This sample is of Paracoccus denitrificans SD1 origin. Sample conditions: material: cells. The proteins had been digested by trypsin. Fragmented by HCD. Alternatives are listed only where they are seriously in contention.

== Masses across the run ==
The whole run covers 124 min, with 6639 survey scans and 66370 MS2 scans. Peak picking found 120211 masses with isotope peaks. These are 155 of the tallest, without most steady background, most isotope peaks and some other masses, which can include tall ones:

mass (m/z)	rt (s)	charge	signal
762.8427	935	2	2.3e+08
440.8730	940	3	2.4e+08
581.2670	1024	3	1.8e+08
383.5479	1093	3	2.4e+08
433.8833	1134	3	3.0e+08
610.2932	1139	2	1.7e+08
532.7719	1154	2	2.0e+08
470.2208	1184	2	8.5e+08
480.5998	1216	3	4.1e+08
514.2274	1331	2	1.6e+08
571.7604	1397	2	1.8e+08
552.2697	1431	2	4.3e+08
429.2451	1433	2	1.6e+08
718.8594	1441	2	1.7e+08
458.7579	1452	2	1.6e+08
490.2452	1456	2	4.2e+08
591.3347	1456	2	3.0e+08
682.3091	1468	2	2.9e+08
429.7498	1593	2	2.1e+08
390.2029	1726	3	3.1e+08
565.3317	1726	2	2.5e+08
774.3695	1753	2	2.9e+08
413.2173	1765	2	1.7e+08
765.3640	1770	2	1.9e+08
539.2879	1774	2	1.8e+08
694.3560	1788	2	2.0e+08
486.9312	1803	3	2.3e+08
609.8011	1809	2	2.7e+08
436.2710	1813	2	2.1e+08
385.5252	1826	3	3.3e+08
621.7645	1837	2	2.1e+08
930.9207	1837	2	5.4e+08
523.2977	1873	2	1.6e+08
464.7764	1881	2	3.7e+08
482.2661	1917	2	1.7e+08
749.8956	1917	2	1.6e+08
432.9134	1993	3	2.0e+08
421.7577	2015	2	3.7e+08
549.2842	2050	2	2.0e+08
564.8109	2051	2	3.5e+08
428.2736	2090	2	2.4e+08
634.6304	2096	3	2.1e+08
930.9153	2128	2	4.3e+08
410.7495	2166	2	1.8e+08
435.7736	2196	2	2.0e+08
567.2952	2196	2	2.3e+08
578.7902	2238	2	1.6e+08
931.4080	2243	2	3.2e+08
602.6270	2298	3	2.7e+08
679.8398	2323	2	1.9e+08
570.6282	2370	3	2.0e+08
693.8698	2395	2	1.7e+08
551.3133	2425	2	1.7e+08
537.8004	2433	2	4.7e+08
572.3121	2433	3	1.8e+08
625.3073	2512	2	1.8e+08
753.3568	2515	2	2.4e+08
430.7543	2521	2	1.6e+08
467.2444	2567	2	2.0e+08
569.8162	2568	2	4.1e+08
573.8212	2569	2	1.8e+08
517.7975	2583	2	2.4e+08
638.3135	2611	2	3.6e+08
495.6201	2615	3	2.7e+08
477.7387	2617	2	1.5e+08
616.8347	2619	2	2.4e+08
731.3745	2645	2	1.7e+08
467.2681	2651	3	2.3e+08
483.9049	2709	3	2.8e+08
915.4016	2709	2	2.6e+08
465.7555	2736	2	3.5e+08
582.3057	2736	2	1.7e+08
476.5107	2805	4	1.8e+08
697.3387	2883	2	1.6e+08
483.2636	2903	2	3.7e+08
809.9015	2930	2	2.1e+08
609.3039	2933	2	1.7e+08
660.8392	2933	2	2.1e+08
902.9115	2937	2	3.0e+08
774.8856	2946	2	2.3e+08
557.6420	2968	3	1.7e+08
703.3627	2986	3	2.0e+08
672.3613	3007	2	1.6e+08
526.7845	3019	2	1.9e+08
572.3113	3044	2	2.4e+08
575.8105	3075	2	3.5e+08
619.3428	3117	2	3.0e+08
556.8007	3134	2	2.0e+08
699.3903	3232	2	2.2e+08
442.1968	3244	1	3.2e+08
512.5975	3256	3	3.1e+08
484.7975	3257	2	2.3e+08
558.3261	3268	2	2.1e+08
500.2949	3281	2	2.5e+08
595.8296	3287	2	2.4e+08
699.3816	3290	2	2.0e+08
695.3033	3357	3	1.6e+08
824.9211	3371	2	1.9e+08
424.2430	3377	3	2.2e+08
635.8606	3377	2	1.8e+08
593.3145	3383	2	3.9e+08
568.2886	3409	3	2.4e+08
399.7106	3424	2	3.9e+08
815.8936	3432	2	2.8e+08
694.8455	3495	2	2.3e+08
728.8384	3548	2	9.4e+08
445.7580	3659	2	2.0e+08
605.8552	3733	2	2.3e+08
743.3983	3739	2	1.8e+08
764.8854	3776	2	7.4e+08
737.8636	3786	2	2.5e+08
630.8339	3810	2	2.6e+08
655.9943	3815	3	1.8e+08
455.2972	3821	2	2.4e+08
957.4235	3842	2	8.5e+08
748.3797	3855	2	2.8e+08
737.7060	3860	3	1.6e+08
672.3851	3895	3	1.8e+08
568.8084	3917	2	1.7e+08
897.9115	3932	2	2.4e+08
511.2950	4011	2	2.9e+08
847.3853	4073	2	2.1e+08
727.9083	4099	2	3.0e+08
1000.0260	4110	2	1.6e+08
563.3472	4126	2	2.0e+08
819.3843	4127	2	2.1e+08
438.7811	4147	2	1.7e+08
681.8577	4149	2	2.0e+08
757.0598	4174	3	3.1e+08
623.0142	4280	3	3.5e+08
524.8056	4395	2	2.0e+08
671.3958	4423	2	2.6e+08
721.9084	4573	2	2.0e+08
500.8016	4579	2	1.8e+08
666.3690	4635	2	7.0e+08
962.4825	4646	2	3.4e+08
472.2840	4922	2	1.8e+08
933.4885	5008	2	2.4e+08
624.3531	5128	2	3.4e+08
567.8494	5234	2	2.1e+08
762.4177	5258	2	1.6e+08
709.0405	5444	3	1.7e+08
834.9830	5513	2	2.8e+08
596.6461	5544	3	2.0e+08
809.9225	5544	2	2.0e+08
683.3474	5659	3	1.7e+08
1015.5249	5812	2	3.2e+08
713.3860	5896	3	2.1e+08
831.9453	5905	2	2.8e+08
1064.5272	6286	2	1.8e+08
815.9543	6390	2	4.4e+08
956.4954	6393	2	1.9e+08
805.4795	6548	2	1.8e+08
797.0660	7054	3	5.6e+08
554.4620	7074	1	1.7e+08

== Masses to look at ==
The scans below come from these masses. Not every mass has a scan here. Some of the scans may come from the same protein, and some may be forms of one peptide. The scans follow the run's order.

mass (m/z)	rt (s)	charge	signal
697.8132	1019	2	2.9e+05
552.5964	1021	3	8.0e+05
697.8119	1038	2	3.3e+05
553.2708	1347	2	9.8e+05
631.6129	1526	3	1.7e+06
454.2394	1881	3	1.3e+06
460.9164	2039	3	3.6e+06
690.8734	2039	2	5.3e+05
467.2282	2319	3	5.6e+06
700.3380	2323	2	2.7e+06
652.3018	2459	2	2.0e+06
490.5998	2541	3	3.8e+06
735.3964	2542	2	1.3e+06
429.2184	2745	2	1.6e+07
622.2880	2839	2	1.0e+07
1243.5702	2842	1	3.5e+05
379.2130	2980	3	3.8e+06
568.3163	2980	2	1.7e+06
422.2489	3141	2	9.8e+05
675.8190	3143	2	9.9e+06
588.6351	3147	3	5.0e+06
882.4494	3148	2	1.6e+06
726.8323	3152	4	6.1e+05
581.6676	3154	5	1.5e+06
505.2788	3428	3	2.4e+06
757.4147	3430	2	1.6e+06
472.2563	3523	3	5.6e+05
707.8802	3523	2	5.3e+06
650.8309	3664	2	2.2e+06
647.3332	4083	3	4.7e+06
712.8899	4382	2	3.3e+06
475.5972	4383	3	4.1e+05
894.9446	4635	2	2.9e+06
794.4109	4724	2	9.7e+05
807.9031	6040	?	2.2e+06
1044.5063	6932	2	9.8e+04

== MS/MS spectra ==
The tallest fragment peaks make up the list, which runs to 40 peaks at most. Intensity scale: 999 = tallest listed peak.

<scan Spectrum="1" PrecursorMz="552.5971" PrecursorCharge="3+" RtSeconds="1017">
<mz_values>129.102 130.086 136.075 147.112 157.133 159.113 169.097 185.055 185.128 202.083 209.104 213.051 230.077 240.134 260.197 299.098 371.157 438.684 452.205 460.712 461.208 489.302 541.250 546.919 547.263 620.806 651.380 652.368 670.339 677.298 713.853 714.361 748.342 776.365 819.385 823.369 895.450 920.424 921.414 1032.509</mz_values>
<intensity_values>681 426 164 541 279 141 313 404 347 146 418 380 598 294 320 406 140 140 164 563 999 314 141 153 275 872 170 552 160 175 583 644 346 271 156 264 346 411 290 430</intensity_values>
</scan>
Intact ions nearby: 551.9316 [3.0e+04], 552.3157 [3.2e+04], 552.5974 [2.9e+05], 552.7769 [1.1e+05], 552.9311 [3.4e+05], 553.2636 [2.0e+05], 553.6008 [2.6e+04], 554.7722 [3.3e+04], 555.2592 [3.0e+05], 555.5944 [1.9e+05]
First choice: DNSVHAHDQYTQLK
Conf.: 99%
Source protein: Aldehyde dehydrogenase (Pden_4752, A1BBB9)
Fragment annotation: 129.102 [y1-H2O], 130.086 [y1-NH3], 136.075 [imm Y], 147.112 [y1], 202.083 [a2], 209.104 [HA internal], 213.051 [b2-NH3], 230.077 [b2], 260.197 [y2], 299.098 [b3-H2O], 438.684 [b8(2+)], 489.302 [y4], 546.919 [p-NH3(3+)], 620.806 [y10(2+)], 652.368 [y5], 670.339 [y11(2+)], 713.853 [y12(2+)], 714.361 [y12(2+) isotope], 895.450 [y7], 1032.509 [y8]

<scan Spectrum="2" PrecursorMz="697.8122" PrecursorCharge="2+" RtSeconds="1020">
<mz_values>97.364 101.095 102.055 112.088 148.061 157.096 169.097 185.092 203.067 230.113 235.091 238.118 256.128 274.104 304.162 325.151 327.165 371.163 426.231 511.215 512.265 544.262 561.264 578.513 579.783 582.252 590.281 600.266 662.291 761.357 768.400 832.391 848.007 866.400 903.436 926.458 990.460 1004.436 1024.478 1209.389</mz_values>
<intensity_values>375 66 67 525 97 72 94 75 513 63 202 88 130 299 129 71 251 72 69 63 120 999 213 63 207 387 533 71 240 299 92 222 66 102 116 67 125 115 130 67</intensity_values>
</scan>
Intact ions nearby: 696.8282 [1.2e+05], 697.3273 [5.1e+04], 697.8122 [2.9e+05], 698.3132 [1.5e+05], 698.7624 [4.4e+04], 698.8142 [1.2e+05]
First choice: unidentified

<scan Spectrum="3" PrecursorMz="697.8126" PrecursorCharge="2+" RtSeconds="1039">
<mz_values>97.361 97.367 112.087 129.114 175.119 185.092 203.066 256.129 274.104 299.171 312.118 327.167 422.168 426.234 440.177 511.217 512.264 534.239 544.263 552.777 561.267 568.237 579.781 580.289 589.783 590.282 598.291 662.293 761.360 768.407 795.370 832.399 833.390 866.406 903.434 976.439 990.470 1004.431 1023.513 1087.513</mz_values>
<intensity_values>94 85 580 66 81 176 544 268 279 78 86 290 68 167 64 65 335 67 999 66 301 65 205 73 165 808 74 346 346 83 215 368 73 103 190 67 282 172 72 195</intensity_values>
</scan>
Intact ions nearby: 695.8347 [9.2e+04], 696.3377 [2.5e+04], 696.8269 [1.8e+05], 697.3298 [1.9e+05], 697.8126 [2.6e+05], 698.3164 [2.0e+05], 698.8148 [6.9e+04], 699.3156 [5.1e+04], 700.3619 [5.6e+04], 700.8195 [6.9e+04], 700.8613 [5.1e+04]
First choice: unknown

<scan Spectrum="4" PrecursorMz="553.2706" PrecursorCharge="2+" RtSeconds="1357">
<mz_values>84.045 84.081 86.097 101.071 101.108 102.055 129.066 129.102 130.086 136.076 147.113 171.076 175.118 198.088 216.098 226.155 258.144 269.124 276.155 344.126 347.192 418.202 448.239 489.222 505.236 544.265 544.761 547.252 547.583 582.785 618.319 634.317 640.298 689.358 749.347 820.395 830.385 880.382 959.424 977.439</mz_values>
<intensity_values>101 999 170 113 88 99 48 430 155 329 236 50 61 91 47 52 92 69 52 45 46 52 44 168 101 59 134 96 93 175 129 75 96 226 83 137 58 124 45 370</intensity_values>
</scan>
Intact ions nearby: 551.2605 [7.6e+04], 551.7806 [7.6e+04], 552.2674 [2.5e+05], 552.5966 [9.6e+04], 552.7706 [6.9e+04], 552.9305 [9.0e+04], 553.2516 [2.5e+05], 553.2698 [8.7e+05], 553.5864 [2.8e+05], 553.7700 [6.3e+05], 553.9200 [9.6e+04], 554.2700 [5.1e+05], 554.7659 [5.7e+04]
First choice: KPMDWTAEK
Conf.: 99%
Source protein: Cysteine--tRNA ligase (cysS, A1B9D5)
Fragment annotation: 84.045 [imm E-H2O], 84.081 [imm K-NH3], 101.108 [a1], 102.055 [imm E], 129.102 [y1-H2O], 130.086 [y1-NH3], 147.113 [y1], 226.155 [b2], 258.144 [y2-H2O], 276.155 [y2], 344.126 [PMD internal], 347.192 [y3], 448.239 [y4], 489.222 [y8(2+)], 544.265 [p-H2O(2+)], 544.761 [p-NH3(2+)], 634.317 [y5], 749.347 [y6], 830.385 [b7], 880.382 [y7], 959.424 [b8], 977.439 [y8]
Probably co-isolated: GASAMALSGGER (2+, m/z 553.77): 129.066 [b2], 175.118 [y1], 216.098 [b3], 418.202 [y4], 505.236 [y5], 618.319 [y6], 689.358 [y7], 820.395 [y8]

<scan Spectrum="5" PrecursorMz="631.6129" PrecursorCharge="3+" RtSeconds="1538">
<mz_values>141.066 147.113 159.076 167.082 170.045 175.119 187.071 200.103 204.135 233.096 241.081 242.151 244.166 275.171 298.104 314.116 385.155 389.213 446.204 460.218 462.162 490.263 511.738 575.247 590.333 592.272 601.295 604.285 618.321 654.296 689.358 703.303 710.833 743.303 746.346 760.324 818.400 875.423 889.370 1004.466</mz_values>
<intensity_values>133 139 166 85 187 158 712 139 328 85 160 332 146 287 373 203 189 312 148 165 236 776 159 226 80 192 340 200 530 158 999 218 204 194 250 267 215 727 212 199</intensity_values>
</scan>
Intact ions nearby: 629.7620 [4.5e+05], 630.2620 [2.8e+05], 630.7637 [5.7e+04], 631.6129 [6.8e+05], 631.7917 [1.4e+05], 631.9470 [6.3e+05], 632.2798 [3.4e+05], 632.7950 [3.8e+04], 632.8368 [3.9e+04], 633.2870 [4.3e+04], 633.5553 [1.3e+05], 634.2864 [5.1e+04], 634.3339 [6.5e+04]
First choice: none found

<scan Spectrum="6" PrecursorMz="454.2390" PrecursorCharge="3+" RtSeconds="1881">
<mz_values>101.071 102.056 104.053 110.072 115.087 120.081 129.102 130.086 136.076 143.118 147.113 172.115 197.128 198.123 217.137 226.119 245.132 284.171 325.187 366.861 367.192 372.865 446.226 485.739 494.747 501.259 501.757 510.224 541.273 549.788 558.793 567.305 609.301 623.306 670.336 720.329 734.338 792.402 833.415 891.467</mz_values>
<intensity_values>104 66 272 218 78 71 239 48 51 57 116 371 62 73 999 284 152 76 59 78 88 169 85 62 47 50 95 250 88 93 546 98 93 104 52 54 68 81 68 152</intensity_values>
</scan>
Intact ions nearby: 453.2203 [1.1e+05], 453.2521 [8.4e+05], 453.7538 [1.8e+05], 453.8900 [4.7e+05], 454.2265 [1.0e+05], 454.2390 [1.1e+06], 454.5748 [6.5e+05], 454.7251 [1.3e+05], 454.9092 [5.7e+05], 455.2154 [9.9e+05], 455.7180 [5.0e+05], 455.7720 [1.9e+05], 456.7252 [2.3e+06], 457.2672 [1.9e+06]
First choice: MLPQVEHELHK
Conf.: 99%
Source protein: Uncharacterized protein 2 in cox locus (P08302)
Fragment annotation: 101.071 [imm Q], 102.056 [imm E], 104.053 [imm M], 110.072 [imm H], 129.102 [y1-H2O], 130.086 [y1-NH3], 147.113 [y1], 198.123 [PQ-CO internal], 217.137 [a2], 226.119 [PQ internal], 245.132 [b2], 284.171 [y2], 325.187 [PQV internal], 372.865 [y9(3+)], 501.259 [y8-H2O(2+)], 501.757 [y8-NH3(2+)], 549.788 [y9-H2O(2+)], 558.793 [y9(2+)], 720.329 [PQVEHE internal], 792.402 [y6], 891.467 [y7]

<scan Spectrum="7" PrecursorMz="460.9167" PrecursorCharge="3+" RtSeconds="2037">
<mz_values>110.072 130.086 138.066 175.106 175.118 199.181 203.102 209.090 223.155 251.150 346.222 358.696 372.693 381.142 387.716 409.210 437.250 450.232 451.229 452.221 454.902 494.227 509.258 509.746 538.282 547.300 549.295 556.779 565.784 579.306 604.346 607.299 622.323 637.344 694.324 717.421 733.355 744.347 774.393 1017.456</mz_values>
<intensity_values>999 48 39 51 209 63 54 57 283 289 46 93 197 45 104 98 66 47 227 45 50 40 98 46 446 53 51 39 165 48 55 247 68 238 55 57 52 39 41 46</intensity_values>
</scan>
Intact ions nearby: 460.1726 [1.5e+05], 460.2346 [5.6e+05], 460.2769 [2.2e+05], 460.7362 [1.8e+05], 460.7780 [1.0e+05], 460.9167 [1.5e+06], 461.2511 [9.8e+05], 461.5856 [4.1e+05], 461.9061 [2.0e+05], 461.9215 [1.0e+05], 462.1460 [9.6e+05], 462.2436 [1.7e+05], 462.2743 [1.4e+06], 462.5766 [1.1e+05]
First choice: HLLGADHVTYVR
Conf.: 99%
Source protein: Cysteine--tRNA ligase (cysS, A1B9D5)
Fragment annotation: 110.072 [imm H], 175.118 [y1], 223.155 [a2], 251.150 [b2], 346.222 [b3-H2O], 372.693 [b7(2+)], 387.716 [y6(2+)], 437.250 [y3], 509.258 [y9(2+)]

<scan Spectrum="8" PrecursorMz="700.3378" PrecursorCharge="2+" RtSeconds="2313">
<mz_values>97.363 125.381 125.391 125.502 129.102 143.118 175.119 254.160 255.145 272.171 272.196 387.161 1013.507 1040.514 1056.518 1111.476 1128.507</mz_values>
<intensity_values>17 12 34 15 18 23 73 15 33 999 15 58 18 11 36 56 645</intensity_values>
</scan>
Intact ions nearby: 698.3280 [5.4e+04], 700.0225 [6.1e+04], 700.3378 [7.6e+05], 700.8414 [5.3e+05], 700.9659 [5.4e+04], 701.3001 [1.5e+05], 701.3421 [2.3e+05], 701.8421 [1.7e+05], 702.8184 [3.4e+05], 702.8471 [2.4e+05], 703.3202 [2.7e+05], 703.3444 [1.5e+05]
First choice: RDDGNVGWIDPR
Conf.: 90%
Source protein: Ribosome hibernation promoting factor (hpf, A1B597)
Fragment annotation: 175.119 [y1], 254.160 [y2-H2O], 255.145 [y2-NH3], 272.171 [y2], 387.161 [b3], 1013.507 [y9], 1111.476 [b10-NH3], 1128.507 [b10]

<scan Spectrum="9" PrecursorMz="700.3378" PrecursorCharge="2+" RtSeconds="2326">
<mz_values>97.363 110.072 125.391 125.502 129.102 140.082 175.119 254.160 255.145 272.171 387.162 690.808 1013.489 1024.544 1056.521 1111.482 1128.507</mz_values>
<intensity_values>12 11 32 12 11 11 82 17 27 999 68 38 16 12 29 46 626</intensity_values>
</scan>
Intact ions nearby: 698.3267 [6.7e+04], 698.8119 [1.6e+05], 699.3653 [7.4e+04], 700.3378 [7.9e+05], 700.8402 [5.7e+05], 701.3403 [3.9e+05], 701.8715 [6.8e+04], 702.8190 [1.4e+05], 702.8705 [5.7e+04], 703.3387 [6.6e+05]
Same precursor as scan 8 and at about the same time. Recurring here: scan 8's b3, b10, y1 and y2.
First choice: RDDGNVGWIDPR
Conf.: 90%
Source protein: Ribosome hibernation promoting factor (hpf, A1B597)
Fragment annotation: 175.119 [y1], 254.160 [y2-H2O], 255.145 [y2-NH3], 272.171 [y2], 387.162 [b3], 1013.489 [b9], 1111.482 [b10-NH3], 1128.507 [b10]

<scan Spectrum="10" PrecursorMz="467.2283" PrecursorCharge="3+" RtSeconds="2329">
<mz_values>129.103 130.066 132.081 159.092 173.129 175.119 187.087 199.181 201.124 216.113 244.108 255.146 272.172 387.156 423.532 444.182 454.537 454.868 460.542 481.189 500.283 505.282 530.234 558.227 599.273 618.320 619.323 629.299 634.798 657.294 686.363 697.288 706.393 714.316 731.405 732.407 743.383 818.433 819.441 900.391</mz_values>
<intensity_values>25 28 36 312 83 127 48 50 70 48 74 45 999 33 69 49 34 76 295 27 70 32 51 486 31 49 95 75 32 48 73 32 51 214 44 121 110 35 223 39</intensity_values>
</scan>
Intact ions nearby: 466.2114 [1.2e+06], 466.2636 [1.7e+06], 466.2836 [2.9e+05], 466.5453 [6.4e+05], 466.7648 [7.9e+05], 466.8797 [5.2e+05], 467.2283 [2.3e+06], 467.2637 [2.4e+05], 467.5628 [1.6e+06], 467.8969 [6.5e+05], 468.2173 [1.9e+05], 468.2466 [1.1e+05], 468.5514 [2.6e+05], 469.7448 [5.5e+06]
First choice: RDDGNVGWIDPR
Conf.: 99%
Source protein: Ribosome hibernation promoting factor (hpf, A1B597)
Fragment annotation: 159.092 [imm W], 175.119 [y1], 216.113 [GW-CO internal], 244.108 [GW internal], 255.146 [y2-NH3], 272.172 [y2], 444.182 [b4], 500.283 [y4], 530.234 [a5], 558.227 [b5], 629.299 [a6], 657.294 [b6], 686.363 [y5], 697.288 [b7-NH3], 714.316 [b7], 743.383 [y6], 900.391 [b8]

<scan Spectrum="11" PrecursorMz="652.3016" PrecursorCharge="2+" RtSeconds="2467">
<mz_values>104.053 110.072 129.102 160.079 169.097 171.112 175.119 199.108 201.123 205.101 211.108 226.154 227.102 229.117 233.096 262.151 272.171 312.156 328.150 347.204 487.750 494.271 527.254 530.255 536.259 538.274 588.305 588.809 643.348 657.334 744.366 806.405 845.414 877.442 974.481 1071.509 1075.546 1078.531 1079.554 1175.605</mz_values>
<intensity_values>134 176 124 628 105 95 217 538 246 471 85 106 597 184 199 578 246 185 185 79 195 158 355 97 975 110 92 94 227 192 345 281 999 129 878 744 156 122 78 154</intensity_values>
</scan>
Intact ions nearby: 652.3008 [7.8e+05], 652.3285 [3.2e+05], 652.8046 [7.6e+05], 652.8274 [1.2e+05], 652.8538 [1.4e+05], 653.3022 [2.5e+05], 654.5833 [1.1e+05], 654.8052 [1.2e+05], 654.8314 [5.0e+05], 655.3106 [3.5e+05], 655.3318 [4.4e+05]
First choice: MTPETSYFATR
Conf.: 99%
Source protein: L-ornithine N(alpha)-acyltransferase (Pden_4506, A1BAM6)
Fragment annotation: 104.053 [imm M], 171.112 [TP-CO internal], 175.119 [y1], 199.108 [TP internal], 205.101 [a2], 227.102 [PE internal], 233.096 [b2], 328.150 [TPE internal], 347.204 [y3], 494.271 [y4], 527.254 [y9-H2O(2+)], 536.259 [y9(2+)], 657.334 [y5], 744.366 [y6], 845.414 [y7], 1071.509 [y9]
Probably co-isolated: EVTPAYLEEPR (2+, m/z 652.33): 229.117 [b2], 272.171 [y2], 530.255 [y4], 806.405 [y6], 877.442 [y7], 1075.546 [y9]

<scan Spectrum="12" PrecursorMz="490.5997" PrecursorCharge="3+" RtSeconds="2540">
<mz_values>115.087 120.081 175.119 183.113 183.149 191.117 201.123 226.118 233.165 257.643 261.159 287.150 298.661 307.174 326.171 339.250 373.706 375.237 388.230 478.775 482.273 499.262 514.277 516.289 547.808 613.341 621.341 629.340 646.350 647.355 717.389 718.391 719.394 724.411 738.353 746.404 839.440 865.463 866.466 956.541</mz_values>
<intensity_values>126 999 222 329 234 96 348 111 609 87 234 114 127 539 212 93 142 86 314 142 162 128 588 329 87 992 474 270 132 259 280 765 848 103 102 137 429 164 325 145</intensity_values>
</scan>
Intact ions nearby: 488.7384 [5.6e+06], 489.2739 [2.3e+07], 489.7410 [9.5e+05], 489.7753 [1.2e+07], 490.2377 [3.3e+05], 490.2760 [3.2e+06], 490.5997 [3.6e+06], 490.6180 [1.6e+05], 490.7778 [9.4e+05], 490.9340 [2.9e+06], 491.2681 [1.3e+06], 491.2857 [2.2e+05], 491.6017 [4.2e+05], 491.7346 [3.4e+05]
First choice: EVFRPIDPQNVR
Conf.: 99%
Source protein: Cysteine--tRNA ligase (cysS, A1B9D5)
Fragment annotation: 120.081 [imm F], 175.119 [y1], 201.123 [a2], 226.118 [PQ internal], 257.643 [b4-H2O(2+)], 298.661 [y5-NH3(2+)], 307.174 [y5(2+)], 326.171 [PID internal], 388.230 [y3], 482.273 [RPID internal], 499.262 [y4-NH3], 514.277 [b4-H2O], 516.289 [y4], 547.808 [y9(2+)], 613.341 [y5], 621.341 [y10(2+)], 629.340 [b5], 724.411 [b6-H2O], 839.440 [b7-H2O]

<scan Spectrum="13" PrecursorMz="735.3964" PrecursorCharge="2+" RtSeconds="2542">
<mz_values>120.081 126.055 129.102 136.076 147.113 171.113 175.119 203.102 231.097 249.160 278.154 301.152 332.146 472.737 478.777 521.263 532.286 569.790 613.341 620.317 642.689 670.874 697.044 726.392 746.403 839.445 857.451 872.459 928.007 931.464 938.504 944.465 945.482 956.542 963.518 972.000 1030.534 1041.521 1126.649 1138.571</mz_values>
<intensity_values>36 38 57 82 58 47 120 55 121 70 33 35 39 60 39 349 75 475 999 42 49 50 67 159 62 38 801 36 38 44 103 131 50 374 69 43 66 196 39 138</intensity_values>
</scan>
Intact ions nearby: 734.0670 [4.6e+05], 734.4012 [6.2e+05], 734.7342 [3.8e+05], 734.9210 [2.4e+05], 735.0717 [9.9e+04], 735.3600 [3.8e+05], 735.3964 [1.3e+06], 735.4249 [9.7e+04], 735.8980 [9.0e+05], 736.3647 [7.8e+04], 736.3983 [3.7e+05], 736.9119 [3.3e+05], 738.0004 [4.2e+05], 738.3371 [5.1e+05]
First choice: EVFRPIDPQNVR
Conf.: 90%
Source protein: Cysteine--tRNA ligase (cysS, A1B9D5)
Fragment annotation: 120.081 [imm F], 175.119 [y1], 532.286 [b4], 613.341 [y5], 670.874 [y11(2+)], 726.392 [p-H2O(2+)], 839.445 [b7-H2O], 857.451 [b7], 938.504 [y8]
Probably co-isolated: TETPPPLSDDELR (2+, m/z 735.36): 231.097 [b2], 332.146 [b3], 944.465 [y8], 1041.521 [y9], 1138.571 [y10]

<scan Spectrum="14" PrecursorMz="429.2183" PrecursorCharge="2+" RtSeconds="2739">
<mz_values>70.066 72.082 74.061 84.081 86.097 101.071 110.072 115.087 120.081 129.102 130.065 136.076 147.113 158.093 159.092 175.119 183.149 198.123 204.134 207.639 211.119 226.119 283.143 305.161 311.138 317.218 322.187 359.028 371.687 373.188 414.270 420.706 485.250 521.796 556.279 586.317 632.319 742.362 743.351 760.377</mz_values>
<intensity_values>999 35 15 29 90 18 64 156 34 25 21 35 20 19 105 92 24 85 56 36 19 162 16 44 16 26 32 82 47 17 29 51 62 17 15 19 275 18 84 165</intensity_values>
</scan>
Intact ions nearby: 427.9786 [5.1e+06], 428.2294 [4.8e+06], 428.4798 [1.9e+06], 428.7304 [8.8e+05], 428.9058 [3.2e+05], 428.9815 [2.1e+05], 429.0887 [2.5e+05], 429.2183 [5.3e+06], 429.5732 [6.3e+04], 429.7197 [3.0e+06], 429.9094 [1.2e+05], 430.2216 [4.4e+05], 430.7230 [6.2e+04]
First choice: unknown

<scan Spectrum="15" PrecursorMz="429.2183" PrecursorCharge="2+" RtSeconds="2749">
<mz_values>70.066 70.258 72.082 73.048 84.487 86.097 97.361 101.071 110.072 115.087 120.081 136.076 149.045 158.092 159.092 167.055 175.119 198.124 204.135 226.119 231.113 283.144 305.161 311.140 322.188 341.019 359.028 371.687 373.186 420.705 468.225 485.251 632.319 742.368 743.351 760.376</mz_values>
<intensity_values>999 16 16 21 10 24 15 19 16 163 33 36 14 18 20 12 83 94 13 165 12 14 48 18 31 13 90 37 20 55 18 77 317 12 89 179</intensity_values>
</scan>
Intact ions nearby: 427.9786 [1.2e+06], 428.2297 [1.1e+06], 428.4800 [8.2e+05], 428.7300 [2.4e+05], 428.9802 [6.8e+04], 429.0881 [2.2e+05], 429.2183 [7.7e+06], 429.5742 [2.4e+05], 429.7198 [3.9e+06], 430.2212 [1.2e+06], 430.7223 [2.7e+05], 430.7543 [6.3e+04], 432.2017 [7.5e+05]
First choice: unknown

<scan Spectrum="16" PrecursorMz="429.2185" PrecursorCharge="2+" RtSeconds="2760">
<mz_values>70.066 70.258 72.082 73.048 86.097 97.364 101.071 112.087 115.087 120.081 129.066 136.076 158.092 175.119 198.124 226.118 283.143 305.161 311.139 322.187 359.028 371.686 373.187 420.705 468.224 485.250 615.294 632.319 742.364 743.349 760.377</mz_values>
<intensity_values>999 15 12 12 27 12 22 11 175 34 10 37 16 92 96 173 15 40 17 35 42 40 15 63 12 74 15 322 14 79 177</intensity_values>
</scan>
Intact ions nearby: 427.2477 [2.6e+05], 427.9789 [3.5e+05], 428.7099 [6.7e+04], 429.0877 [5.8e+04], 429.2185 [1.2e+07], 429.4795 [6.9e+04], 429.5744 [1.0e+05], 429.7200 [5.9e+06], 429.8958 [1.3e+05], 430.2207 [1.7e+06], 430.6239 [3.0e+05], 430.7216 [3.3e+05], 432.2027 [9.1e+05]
First choice: unidentified

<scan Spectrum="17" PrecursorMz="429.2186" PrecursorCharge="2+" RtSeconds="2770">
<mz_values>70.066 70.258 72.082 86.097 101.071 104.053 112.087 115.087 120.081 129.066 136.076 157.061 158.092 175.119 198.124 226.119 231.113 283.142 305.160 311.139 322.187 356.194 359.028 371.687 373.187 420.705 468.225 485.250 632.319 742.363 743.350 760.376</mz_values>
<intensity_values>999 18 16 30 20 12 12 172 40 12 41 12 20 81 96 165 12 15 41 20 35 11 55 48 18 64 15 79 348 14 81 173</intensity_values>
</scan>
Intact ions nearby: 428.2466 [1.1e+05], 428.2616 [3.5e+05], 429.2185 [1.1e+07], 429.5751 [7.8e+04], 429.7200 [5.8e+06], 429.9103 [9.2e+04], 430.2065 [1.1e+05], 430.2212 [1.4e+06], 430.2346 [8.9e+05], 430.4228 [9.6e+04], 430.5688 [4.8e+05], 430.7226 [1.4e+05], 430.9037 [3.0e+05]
First choice: none found

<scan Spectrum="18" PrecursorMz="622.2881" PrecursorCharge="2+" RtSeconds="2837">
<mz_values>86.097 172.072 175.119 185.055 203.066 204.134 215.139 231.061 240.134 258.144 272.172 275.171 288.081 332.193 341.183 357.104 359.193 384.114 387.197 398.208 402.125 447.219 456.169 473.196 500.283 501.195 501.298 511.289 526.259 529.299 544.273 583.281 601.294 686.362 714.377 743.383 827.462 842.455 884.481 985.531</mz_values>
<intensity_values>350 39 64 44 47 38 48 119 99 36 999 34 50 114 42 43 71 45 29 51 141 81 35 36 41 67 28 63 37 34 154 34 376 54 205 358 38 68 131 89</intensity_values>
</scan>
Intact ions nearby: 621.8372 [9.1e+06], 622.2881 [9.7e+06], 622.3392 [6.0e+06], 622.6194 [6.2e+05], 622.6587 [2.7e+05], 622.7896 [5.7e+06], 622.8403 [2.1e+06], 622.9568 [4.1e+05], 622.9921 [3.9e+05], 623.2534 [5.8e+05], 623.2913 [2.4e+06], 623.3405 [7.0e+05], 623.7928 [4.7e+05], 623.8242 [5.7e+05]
Compared with scan 8, this peptide measures about 156.10 Da lighter. The peaks in common include scan 8's y1 and y2. Shifted by that mass: that scan's b3 to 231.061 (b2 here).
First choice: DDGNVGWIDPR
Conf.: 99%
Source protein: Ribosome hibernation promoting factor (hpf, A1B597)
Fragment annotation: 86.097 [imm L/I], 172.072 [GN internal], 175.119 [y1], 203.066 [a2], 231.061 [b2], 272.172 [y2], 288.081 [b3], 384.114 [b4-H2O], 387.197 [y3], 402.125 [b4], 473.196 [a5], 500.283 [y4], 501.195 [b5], 686.362 [y5], 743.383 [y6], 842.455 [y7]

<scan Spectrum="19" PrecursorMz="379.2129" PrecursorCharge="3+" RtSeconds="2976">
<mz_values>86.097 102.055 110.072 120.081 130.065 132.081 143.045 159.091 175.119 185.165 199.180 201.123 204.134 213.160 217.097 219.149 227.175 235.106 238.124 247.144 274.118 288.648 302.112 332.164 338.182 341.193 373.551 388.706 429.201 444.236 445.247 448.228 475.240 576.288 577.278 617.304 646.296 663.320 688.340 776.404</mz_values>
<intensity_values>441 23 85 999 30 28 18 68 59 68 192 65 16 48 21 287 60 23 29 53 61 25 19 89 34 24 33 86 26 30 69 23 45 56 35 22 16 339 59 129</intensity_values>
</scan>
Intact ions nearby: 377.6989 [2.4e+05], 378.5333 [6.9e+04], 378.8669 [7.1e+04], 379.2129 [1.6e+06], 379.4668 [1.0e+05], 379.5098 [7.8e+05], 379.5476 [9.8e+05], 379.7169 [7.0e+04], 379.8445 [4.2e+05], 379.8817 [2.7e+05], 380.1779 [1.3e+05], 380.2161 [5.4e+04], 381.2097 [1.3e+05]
First choice: FVLLSTHYR
Conf.: 99%
Source protein: Cysteine--tRNA ligase (cysS, A1B9D5)
Fragment annotation: 86.097 [imm L/I], 110.072 [imm H], 120.081 [imm F], 175.119 [y1], 185.165 [VL-CO internal], 199.180 [LL-CO internal], 201.123 [LS internal], 213.160 [VL internal], 219.149 [a2], 227.175 [LL internal], 238.124 [y3(2+)], 247.144 [b2], 288.648 [y4(2+)], 332.164 [y5(2+)], 338.182 [y2], 388.706 [y6(2+)], 445.247 [y7(2+)], 475.240 [y3], 576.288 [y4], 646.296 [y5-NH3], 663.320 [y5], 776.404 [y6]

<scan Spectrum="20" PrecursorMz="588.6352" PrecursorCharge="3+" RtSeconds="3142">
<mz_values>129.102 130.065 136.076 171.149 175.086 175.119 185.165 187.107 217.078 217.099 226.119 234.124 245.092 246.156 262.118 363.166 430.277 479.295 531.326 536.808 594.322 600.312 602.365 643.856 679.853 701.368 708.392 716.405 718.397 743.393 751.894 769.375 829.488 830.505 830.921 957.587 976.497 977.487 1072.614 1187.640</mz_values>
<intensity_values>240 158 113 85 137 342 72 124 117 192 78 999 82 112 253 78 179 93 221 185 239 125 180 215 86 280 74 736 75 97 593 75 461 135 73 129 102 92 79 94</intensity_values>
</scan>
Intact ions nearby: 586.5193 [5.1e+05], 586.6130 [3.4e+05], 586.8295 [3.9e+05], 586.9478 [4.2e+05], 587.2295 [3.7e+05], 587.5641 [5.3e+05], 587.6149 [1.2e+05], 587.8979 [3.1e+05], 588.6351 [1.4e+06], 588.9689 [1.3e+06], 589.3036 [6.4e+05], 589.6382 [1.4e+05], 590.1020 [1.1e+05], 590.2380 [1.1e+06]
First choice: NFTDVDDKINATALAR
Conf.: 99%
Source protein: Cysteine--tRNA ligase (cysS, A1B9D5)
Fragment annotation: 175.119 [y1], 234.124 [a2], 245.092 [b2-NH3], 246.156 [y2], 262.118 [b2], 363.166 [b3], 430.277 [y4], 479.295 [y9(2+)], 531.326 [y5], 536.808 [y10(2+)], 594.322 [y11(2+)], 602.365 [y6], 643.856 [y12(2+)], 701.368 [y13(2+)], 716.405 [y7], 751.894 [y14(2+)], 829.488 [y8], 957.587 [y9], 1072.614 [y10], 1187.640 [y11]

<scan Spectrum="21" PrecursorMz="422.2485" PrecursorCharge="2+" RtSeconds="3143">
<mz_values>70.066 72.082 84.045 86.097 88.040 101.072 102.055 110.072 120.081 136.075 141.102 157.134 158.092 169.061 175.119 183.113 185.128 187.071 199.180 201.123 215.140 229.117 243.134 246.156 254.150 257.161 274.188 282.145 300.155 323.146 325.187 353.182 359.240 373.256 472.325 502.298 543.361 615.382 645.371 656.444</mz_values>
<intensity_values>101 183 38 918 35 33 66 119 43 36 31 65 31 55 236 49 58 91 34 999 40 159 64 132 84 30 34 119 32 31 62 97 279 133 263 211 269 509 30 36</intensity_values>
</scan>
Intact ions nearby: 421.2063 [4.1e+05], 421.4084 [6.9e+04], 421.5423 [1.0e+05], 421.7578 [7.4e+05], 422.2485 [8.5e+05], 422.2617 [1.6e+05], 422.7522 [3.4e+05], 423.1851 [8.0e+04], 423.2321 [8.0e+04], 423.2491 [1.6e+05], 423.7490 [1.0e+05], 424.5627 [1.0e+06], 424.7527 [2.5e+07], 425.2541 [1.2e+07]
First choice: DILEVVR
Conf.: 99%
Source protein: Cell division topological specificity factor (minE, A1BB78)
Fragment annotation: 72.082 [imm V], 84.045 [imm E-H2O], 86.097 [imm L/I], 88.040 [a1], 102.055 [imm E], 158.092 [y1-NH3], 175.119 [y1], 201.123 [a2], 215.140 [LE-CO internal], 229.117 [b2], 243.134 [LE internal], 257.161 [y2-NH3], 274.188 [y2], 373.256 [y3], 502.298 [y4], 615.382 [y5]

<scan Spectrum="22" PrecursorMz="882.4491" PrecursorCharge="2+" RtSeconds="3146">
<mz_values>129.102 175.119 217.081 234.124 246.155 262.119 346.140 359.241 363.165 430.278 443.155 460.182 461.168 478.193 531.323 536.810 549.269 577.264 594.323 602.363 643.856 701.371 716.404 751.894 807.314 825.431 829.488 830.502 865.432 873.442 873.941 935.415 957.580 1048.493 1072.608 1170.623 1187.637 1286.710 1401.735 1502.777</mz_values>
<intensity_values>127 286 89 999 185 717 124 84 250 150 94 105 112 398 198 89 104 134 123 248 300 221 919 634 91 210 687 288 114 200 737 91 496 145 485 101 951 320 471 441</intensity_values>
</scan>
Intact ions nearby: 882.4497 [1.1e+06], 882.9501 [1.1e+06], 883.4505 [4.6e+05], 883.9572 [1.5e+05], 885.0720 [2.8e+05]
Same neutral mass as scan 20, in a different charge state and at about the same time. The peaks in common include that scan's y9, y10, y10(2+), y11, y11(2+), y12(2+), y13(2+) and y14(2+).
First choice: NFTDVDDKINATALAR
Conf.: 99%
Source protein: Cysteine--tRNA ligase (cysS, A1B9D5)
Fragment annotation: 175.119 [y1], 217.081 [TD internal], 234.124 [a2], 246.155 [y2], 262.119 [b2], 346.140 [b3-NH3], 359.241 [y3], 363.165 [b3], 430.278 [y4], 460.182 [b4-H2O], 461.168 [b4-NH3], 478.193 [b4], 531.323 [y5], 536.810 [y10(2+)], 549.269 [a5], 577.264 [b5], 594.323 [y11(2+)], 602.363 [y6], 643.856 [y12(2+)], 701.371 [y13(2+)], 716.404 [y7], 751.894 [y14(2+)], 807.314 [b7], 825.431 [y15(2+)], 829.488 [y8], 873.442 [p-H2O(2+)], 873.941 [p-NH3(2+)], 935.415 [b8], 957.580 [y9], 1048.493 [b9], 1072.608 [y10], 1170.623 [y11-NH3], 1187.637 [y11], 1286.710 [y12], 1401.735 [y13], 1502.777 [y14]

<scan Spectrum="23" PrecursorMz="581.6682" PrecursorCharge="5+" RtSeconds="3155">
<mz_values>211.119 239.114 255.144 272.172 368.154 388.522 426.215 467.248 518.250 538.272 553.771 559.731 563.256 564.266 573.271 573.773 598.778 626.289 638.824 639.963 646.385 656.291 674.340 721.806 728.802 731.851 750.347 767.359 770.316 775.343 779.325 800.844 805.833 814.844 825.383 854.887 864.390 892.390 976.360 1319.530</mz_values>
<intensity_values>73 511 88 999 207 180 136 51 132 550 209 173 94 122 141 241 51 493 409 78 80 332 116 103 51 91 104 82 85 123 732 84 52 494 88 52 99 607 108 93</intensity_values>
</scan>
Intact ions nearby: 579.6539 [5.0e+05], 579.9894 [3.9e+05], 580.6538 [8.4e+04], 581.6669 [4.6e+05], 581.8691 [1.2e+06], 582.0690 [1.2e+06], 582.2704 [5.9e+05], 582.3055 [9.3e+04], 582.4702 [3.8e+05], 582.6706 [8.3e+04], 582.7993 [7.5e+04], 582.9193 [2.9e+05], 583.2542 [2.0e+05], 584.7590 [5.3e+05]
First choice: THETIGWYHADMDALGAERPDHEPR
Conf.: 99%
Source protein: Cysteine--tRNA ligase (cysS, A1B9D5)
Fragment annotation: 211.119 [a2], 239.114 [b2], 255.144 [y2-NH3], 272.172 [y2], 368.154 [b3], 388.522 [y10(3+)], 426.215 [y11(3+)], 518.250 [y8(2+)], 538.272 [y4], 553.771 [y9(2+)], 563.256 [b9(2+)], 573.271 [y10-H2O(2+)], 573.773 [y10-NH3(2+)], 598.778 [b10(2+)], 638.824 [y11(2+)], 656.291 [b11(2+)], 674.340 [y12(2+)], 721.806 [b12(2+)], 731.851 [y13(2+)], 750.347 [y6], 770.316 [b13-H2O(2+)], 779.325 [b13(2+)], 805.833 [b14-H2O(2+)], 814.844 [b14(2+)], 825.383 [b7], 854.887 [y15(2+)]

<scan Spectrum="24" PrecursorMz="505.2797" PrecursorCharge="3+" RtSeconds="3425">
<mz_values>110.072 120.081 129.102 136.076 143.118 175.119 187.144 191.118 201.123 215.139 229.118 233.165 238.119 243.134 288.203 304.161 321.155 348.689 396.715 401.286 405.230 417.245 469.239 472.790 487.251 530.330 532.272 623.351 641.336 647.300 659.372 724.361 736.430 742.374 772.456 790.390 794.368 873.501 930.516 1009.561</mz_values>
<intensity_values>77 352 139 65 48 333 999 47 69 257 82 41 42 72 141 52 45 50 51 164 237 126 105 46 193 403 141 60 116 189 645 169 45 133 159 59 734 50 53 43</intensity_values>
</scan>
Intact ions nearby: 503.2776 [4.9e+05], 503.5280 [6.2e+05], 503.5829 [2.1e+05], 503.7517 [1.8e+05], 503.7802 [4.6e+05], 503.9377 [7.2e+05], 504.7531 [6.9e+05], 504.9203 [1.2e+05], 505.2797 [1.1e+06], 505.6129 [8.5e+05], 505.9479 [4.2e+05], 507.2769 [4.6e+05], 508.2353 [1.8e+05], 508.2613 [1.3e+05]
First choice: KEAGTPGTLEELIR
Conf.: 99%
Source protein: Cysteine--tRNA ligase (cysS, A1B9D5)
Fragment annotation: 175.119 [y1], 288.203 [y2], 401.286 [y3], 469.239 [b5-H2O], 487.251 [b5], 530.330 [y4], 659.372 [y5], 724.361 [b8-H2O], 742.374 [b8], 772.456 [y6], 873.501 [y7], 1009.561 [y9-H2O]

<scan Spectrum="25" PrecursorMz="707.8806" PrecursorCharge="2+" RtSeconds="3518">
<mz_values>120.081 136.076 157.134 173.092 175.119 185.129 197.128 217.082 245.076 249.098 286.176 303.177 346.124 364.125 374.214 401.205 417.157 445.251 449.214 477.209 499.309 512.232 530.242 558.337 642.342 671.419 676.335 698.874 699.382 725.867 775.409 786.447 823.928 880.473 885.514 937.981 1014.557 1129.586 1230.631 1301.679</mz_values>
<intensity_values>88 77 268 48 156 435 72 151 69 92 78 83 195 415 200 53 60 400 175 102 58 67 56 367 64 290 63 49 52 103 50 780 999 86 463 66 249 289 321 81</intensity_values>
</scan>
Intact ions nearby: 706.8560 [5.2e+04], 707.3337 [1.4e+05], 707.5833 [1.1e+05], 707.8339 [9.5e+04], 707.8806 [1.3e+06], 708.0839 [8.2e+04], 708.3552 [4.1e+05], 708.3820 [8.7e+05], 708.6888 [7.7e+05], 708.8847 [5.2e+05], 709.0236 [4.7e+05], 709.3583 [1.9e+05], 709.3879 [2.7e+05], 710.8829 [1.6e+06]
First choice: LATDEVDLLAAQR
Conf.: 99%
Source protein: L-ornithine N(alpha)-acyltransferase (Pden_4506, A1BAM6)
Fragment annotation: 157.134 [a2], 173.092 [AT internal], 175.119 [y1], 185.129 [b2], 217.082 [TD internal], 245.076 [DE internal], 286.176 [b3], 303.177 [y2], 346.124 [TDE internal], 374.214 [y3], 401.205 [b4], 445.251 [y4], 512.232 [b5-H2O], 530.242 [b5], 558.337 [y5], 671.419 [y6], 698.874 [p-H2O(2+)], 699.382 [p-H2O(2+) isotope], 786.447 [y7], 885.514 [y8], 1014.557 [y9], 1129.586 [y10], 1230.631 [y11], 1301.679 [y12]

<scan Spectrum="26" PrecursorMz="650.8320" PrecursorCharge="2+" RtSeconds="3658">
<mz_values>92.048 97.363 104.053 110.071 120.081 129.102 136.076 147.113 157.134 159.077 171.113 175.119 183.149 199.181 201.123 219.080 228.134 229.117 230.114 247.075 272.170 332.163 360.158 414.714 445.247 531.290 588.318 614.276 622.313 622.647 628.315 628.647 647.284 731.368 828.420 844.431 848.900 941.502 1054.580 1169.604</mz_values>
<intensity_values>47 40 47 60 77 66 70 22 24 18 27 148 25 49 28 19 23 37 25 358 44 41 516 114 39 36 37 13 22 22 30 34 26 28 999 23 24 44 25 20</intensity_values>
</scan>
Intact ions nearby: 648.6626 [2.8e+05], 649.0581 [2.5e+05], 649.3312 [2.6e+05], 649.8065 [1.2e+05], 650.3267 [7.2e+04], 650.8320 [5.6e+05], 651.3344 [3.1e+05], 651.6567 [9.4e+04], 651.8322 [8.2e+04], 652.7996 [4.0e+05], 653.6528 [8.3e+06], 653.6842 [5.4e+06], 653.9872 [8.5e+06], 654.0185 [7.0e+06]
First choice: MDLIPAEQLDR
Conf.: 99%
Source protein: L-ornithine N(alpha)-acyltransferase (Pden_4506, A1BAM6)
Fragment annotation: 104.053 [imm M], 175.119 [y1], 201.123 [DL-CO internal], 219.080 [a2], 229.117 [DL internal], 247.075 [b2], 332.163 [a3], 360.158 [b3], 414.714 [y7(2+)], 531.290 [y4], 731.368 [y6], 828.420 [y7], 941.502 [y8], 1054.580 [y9]

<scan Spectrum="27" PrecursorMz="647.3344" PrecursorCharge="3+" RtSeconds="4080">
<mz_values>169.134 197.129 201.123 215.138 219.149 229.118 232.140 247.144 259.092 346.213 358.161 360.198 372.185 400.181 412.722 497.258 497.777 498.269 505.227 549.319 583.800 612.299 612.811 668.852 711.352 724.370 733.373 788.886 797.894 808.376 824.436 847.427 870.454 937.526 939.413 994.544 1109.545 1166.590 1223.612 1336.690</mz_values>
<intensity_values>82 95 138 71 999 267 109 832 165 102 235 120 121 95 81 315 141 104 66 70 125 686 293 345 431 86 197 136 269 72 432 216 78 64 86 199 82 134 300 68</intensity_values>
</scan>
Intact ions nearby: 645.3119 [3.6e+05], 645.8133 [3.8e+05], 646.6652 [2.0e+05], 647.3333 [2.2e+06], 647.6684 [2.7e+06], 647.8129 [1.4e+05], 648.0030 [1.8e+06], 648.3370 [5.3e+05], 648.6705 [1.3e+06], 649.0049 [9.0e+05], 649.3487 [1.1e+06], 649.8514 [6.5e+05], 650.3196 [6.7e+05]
First choice: VFVEELGGDGLLVDHQGR
Conf.: 99%
Source protein: L-ornithine N(alpha)-acyltransferase (Pden_4506, A1BAM6)
Fragment annotation: 201.123 [VE-CO internal], 219.149 [a2], 229.118 [VE internal], 232.140 [y2], 247.144 [b2], 259.092 [EE internal], 346.213 [b3], 358.161 [VEE internal], 360.198 [y3], 412.722 [y7(2+)], 497.258 [y4], 497.777 [y9(2+)], 505.227 [FVEE internal], 583.800 [y11(2+)], 668.852 [y13(2+)], 711.352 [y6], 724.370 [y14-H2O(2+)], 733.373 [y14(2+)], 788.886 [y15-H2O(2+)], 797.894 [y15(2+)], 824.436 [y7], 847.427 [y16(2+)], 937.526 [y8], 994.544 [y9], 1166.590 [y11], 1223.612 [y12], 1336.690 [y13]

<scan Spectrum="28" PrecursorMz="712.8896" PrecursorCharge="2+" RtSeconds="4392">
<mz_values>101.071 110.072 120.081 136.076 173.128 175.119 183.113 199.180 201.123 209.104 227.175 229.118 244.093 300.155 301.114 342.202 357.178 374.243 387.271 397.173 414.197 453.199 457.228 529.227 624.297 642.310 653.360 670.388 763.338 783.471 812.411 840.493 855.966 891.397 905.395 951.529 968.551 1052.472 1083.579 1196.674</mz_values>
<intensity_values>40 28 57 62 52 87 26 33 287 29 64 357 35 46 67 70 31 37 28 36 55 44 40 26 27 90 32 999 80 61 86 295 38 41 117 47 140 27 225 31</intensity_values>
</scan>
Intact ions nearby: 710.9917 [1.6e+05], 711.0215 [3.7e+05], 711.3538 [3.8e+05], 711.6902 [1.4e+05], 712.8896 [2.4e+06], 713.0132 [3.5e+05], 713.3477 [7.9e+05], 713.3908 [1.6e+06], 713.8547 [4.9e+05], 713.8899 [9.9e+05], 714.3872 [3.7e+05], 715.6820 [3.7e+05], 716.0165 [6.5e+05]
First choice: DLLDQGIPGEVIR
Conf.: 99%
Source protein: Cysteine--tRNA ligase (cysS, A1B9D5)
Fragment annotation: 101.071 [imm Q], 175.119 [y1], 199.180 [LL-CO internal], 201.123 [a2], 227.175 [LL internal], 229.118 [b2], 244.093 [DQ internal], 301.114 [DQG internal], 342.202 [b3], 357.178 [LDQ internal], 387.271 [y3], 414.197 [LDQG internal], 457.228 [b4], 624.297 [b6-H2O], 642.310 [b6], 653.360 [y6-NH3], 670.388 [y6], 783.471 [y7], 840.493 [y8], 951.529 [y9-NH3], 968.551 [y9], 1083.579 [y10], 1196.674 [y11]

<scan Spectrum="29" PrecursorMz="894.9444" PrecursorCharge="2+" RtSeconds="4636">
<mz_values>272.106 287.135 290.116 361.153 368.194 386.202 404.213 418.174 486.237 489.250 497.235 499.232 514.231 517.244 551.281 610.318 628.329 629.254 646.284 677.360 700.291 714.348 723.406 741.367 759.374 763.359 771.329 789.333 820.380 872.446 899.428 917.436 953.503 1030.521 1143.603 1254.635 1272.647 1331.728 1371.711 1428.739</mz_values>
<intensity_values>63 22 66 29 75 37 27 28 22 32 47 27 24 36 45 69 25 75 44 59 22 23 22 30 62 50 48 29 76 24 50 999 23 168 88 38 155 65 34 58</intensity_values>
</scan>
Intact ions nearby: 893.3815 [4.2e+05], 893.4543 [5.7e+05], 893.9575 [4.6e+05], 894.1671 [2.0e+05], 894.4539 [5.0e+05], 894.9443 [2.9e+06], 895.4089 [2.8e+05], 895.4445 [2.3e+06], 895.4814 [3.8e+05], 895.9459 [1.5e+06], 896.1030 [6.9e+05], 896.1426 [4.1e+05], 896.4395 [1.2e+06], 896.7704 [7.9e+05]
First choice: MSAAGVELLPGPDFDAAK
Conf.: 99%
Source protein: Cysteine--tRNA ligase (cysS, A1B9D5)
Fragment annotation: 272.106 [b3-H2O], 287.135 [SAAG internal], 290.116 [b3], 361.153 [b4], 386.202 [y4-H2O], 404.213 [y4], 418.174 [b5], 489.250 [a6], 499.232 [b6-H2O], 514.231 [PGPDF internal], 517.244 [b6], 551.281 [y5], 629.254 [PGPDFD internal], 646.284 [b7], 677.360 [y13-H2O(2+)], 741.367 [b8-H2O], 759.374 [b8], 763.359 [y7], 820.380 [y8], 872.446 [b9], 899.428 [y9-H2O], 917.436 [y9], 1030.521 [y10], 1143.603 [y11], 1254.635 [y12-H2O], 1272.647 [y12], 1371.711 [y13], 1428.739 [y14]

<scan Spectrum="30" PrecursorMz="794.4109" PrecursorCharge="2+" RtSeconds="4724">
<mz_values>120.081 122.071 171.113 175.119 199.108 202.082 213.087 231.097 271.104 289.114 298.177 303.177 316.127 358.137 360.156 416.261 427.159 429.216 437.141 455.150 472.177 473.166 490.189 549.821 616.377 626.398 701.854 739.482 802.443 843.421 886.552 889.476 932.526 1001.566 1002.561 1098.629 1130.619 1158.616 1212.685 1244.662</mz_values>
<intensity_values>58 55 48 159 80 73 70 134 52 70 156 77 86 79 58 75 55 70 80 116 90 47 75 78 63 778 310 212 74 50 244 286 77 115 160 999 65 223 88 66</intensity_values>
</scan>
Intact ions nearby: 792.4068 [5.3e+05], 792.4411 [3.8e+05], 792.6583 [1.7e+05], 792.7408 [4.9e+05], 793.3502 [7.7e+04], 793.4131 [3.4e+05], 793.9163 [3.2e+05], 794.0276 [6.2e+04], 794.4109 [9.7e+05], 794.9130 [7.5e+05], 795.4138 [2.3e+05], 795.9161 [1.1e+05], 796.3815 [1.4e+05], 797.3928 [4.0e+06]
First choice: SSGGSNPDFLPLLQR
Conf.: 99%
Source protein: Cell division topological specificity factor (minE, A1BB78)
Fragment annotation: 120.081 [imm F], 175.119 [y1], 202.082 [SN internal], 213.087 [PD internal], 271.104 [b4-H2O], 289.114 [b4], 303.177 [y2], 316.127 [GGSN internal], 358.137 [b5-H2O], 360.156 [PDF internal], 416.261 [y3], 472.177 [b6-H2O], 473.166 [b6-NH3], 490.189 [b6], 549.821 [y9(2+)], 626.398 [y5], 739.482 [y6], 886.552 [y7], 1098.629 [y9]
Probably co-isolated: TPVMPEPIFITGER (2+, m/z 793.92): 199.108 [b2], 298.177 [b3], 429.216 [b4], 932.526 [y8], 1158.616 [y10]

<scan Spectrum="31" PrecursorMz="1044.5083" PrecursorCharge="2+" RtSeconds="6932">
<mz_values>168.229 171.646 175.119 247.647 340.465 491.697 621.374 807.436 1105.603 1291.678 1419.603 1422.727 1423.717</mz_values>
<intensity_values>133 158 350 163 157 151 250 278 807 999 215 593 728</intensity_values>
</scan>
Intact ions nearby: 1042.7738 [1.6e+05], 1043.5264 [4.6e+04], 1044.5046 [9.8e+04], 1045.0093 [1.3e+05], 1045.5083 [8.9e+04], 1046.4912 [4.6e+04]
First choice: GGSGM[+15.9949]FLMWNALADYVLAR
Conf.: 85%
Source protein: L-ornithine N(alpha)-acyltransferase (Pden_4506, A1BAM6)
Fragment annotation: 175.119 [y1], 621.374 [y5], 807.436 [y7], 1105.603 [y10], 1291.678 [y11], 1422.727 [y12]

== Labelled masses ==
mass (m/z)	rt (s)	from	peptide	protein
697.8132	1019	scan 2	unassigned	-
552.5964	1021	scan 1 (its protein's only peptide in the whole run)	DNSVHAHDQYTQLK	Aldehyde dehydrogenase (A1BBB9) (rests on one peptide)
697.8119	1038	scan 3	unassigned	-
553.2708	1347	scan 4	KPMDWTAEK	cysS
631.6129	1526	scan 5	unassigned	-
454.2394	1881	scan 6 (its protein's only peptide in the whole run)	MLPQVEHELHK	Uncharacterized protein 2 in cox locus (P08302) (rests on one peptide)
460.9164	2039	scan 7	HLLGADHVTYVR	cysS
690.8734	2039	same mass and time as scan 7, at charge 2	HLLGADHVTYVR	cysS
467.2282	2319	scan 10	RDDGNVGWIDPR	hpf
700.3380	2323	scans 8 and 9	RDDGNVGWIDPR	hpf
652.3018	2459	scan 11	MTPETSYFATR	L-ornithine N(alpha)-acyltransferase (A1BAM6)
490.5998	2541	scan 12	EVFRPIDPQNVR	cysS
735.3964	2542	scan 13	EVFRPIDPQNVR	cysS
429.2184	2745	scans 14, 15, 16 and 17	unassigned	-
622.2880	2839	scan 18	DDGNVGWIDPR	hpf
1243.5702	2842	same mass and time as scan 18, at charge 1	DDGNVGWIDPR	hpf
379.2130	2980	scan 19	FVLLSTHYR	cysS
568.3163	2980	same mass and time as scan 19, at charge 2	FVLLSTHYR	cysS
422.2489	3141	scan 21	DILEVVR	minE
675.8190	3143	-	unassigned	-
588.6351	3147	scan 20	NFTDVDDKINATALAR	cysS
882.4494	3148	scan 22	NFTDVDDKINATALAR	cysS
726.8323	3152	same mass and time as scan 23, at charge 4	THETIGWYHADMDALGAERPDHEPR	cysS
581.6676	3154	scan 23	THETIGWYHADMDALGAERPDHEPR	cysS
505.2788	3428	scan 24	KEAGTPGTLEELIR	cysS
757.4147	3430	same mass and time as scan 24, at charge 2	KEAGTPGTLEELIR	cysS
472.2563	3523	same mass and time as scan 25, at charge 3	LATDEVDLLAAQR	L-ornithine N(alpha)-acyltransferase (A1BAM6)
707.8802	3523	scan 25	LATDEVDLLAAQR	L-ornithine N(alpha)-acyltransferase (A1BAM6)
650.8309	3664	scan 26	MDLIPAEQLDR	L-ornithine N(alpha)-acyltransferase (A1BAM6)
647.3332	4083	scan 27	VFVEELGGDGLLVDHQGR	L-ornithine N(alpha)-acyltransferase (A1BAM6)
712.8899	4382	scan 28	DLLDQGIPGEVIR	cysS
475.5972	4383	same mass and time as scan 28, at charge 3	DLLDQGIPGEVIR	cysS
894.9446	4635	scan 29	MSAAGVELLPGPDFDAAK	cysS
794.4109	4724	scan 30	SSGGSNPDFLPLLQR	minE
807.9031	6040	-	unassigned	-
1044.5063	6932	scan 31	GGSGM[+15.9949]FLMWNALADYVLAR	L-ornithine N(alpha)-acyltransferase (A1BAM6)

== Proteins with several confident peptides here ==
- Scans 4, 7, 12, 13, 19, 20, 22, 23, 24, 28 and 29: 9 peptides of Cysteine--tRNA ligase (cysS, A1B9D5). These scans cover residues 15-26, 58-99, 102-126, 292-322 and 442-459 of its 462 residues.
- Scans 8, 9, 10 and 18: 2 peptides of Ribosome hibernation promoting factor (hpf, A1B597). These scans cover residues 178-189 of its 192 residues.
- Scans 11, 25, 26, 27 and 31: 5 peptides of L-ornithine N(alpha)-acyltransferase (Pden_4506, A1BAM6). These scans cover residues 1-24, 29-46, 124-142 and 190-200 of its 259 residues.
- Scans 21 and 30: 2 peptides of Cell division topological specificity factor (minE, A1BB78). These scans cover residues 30-51 of its 89 residues.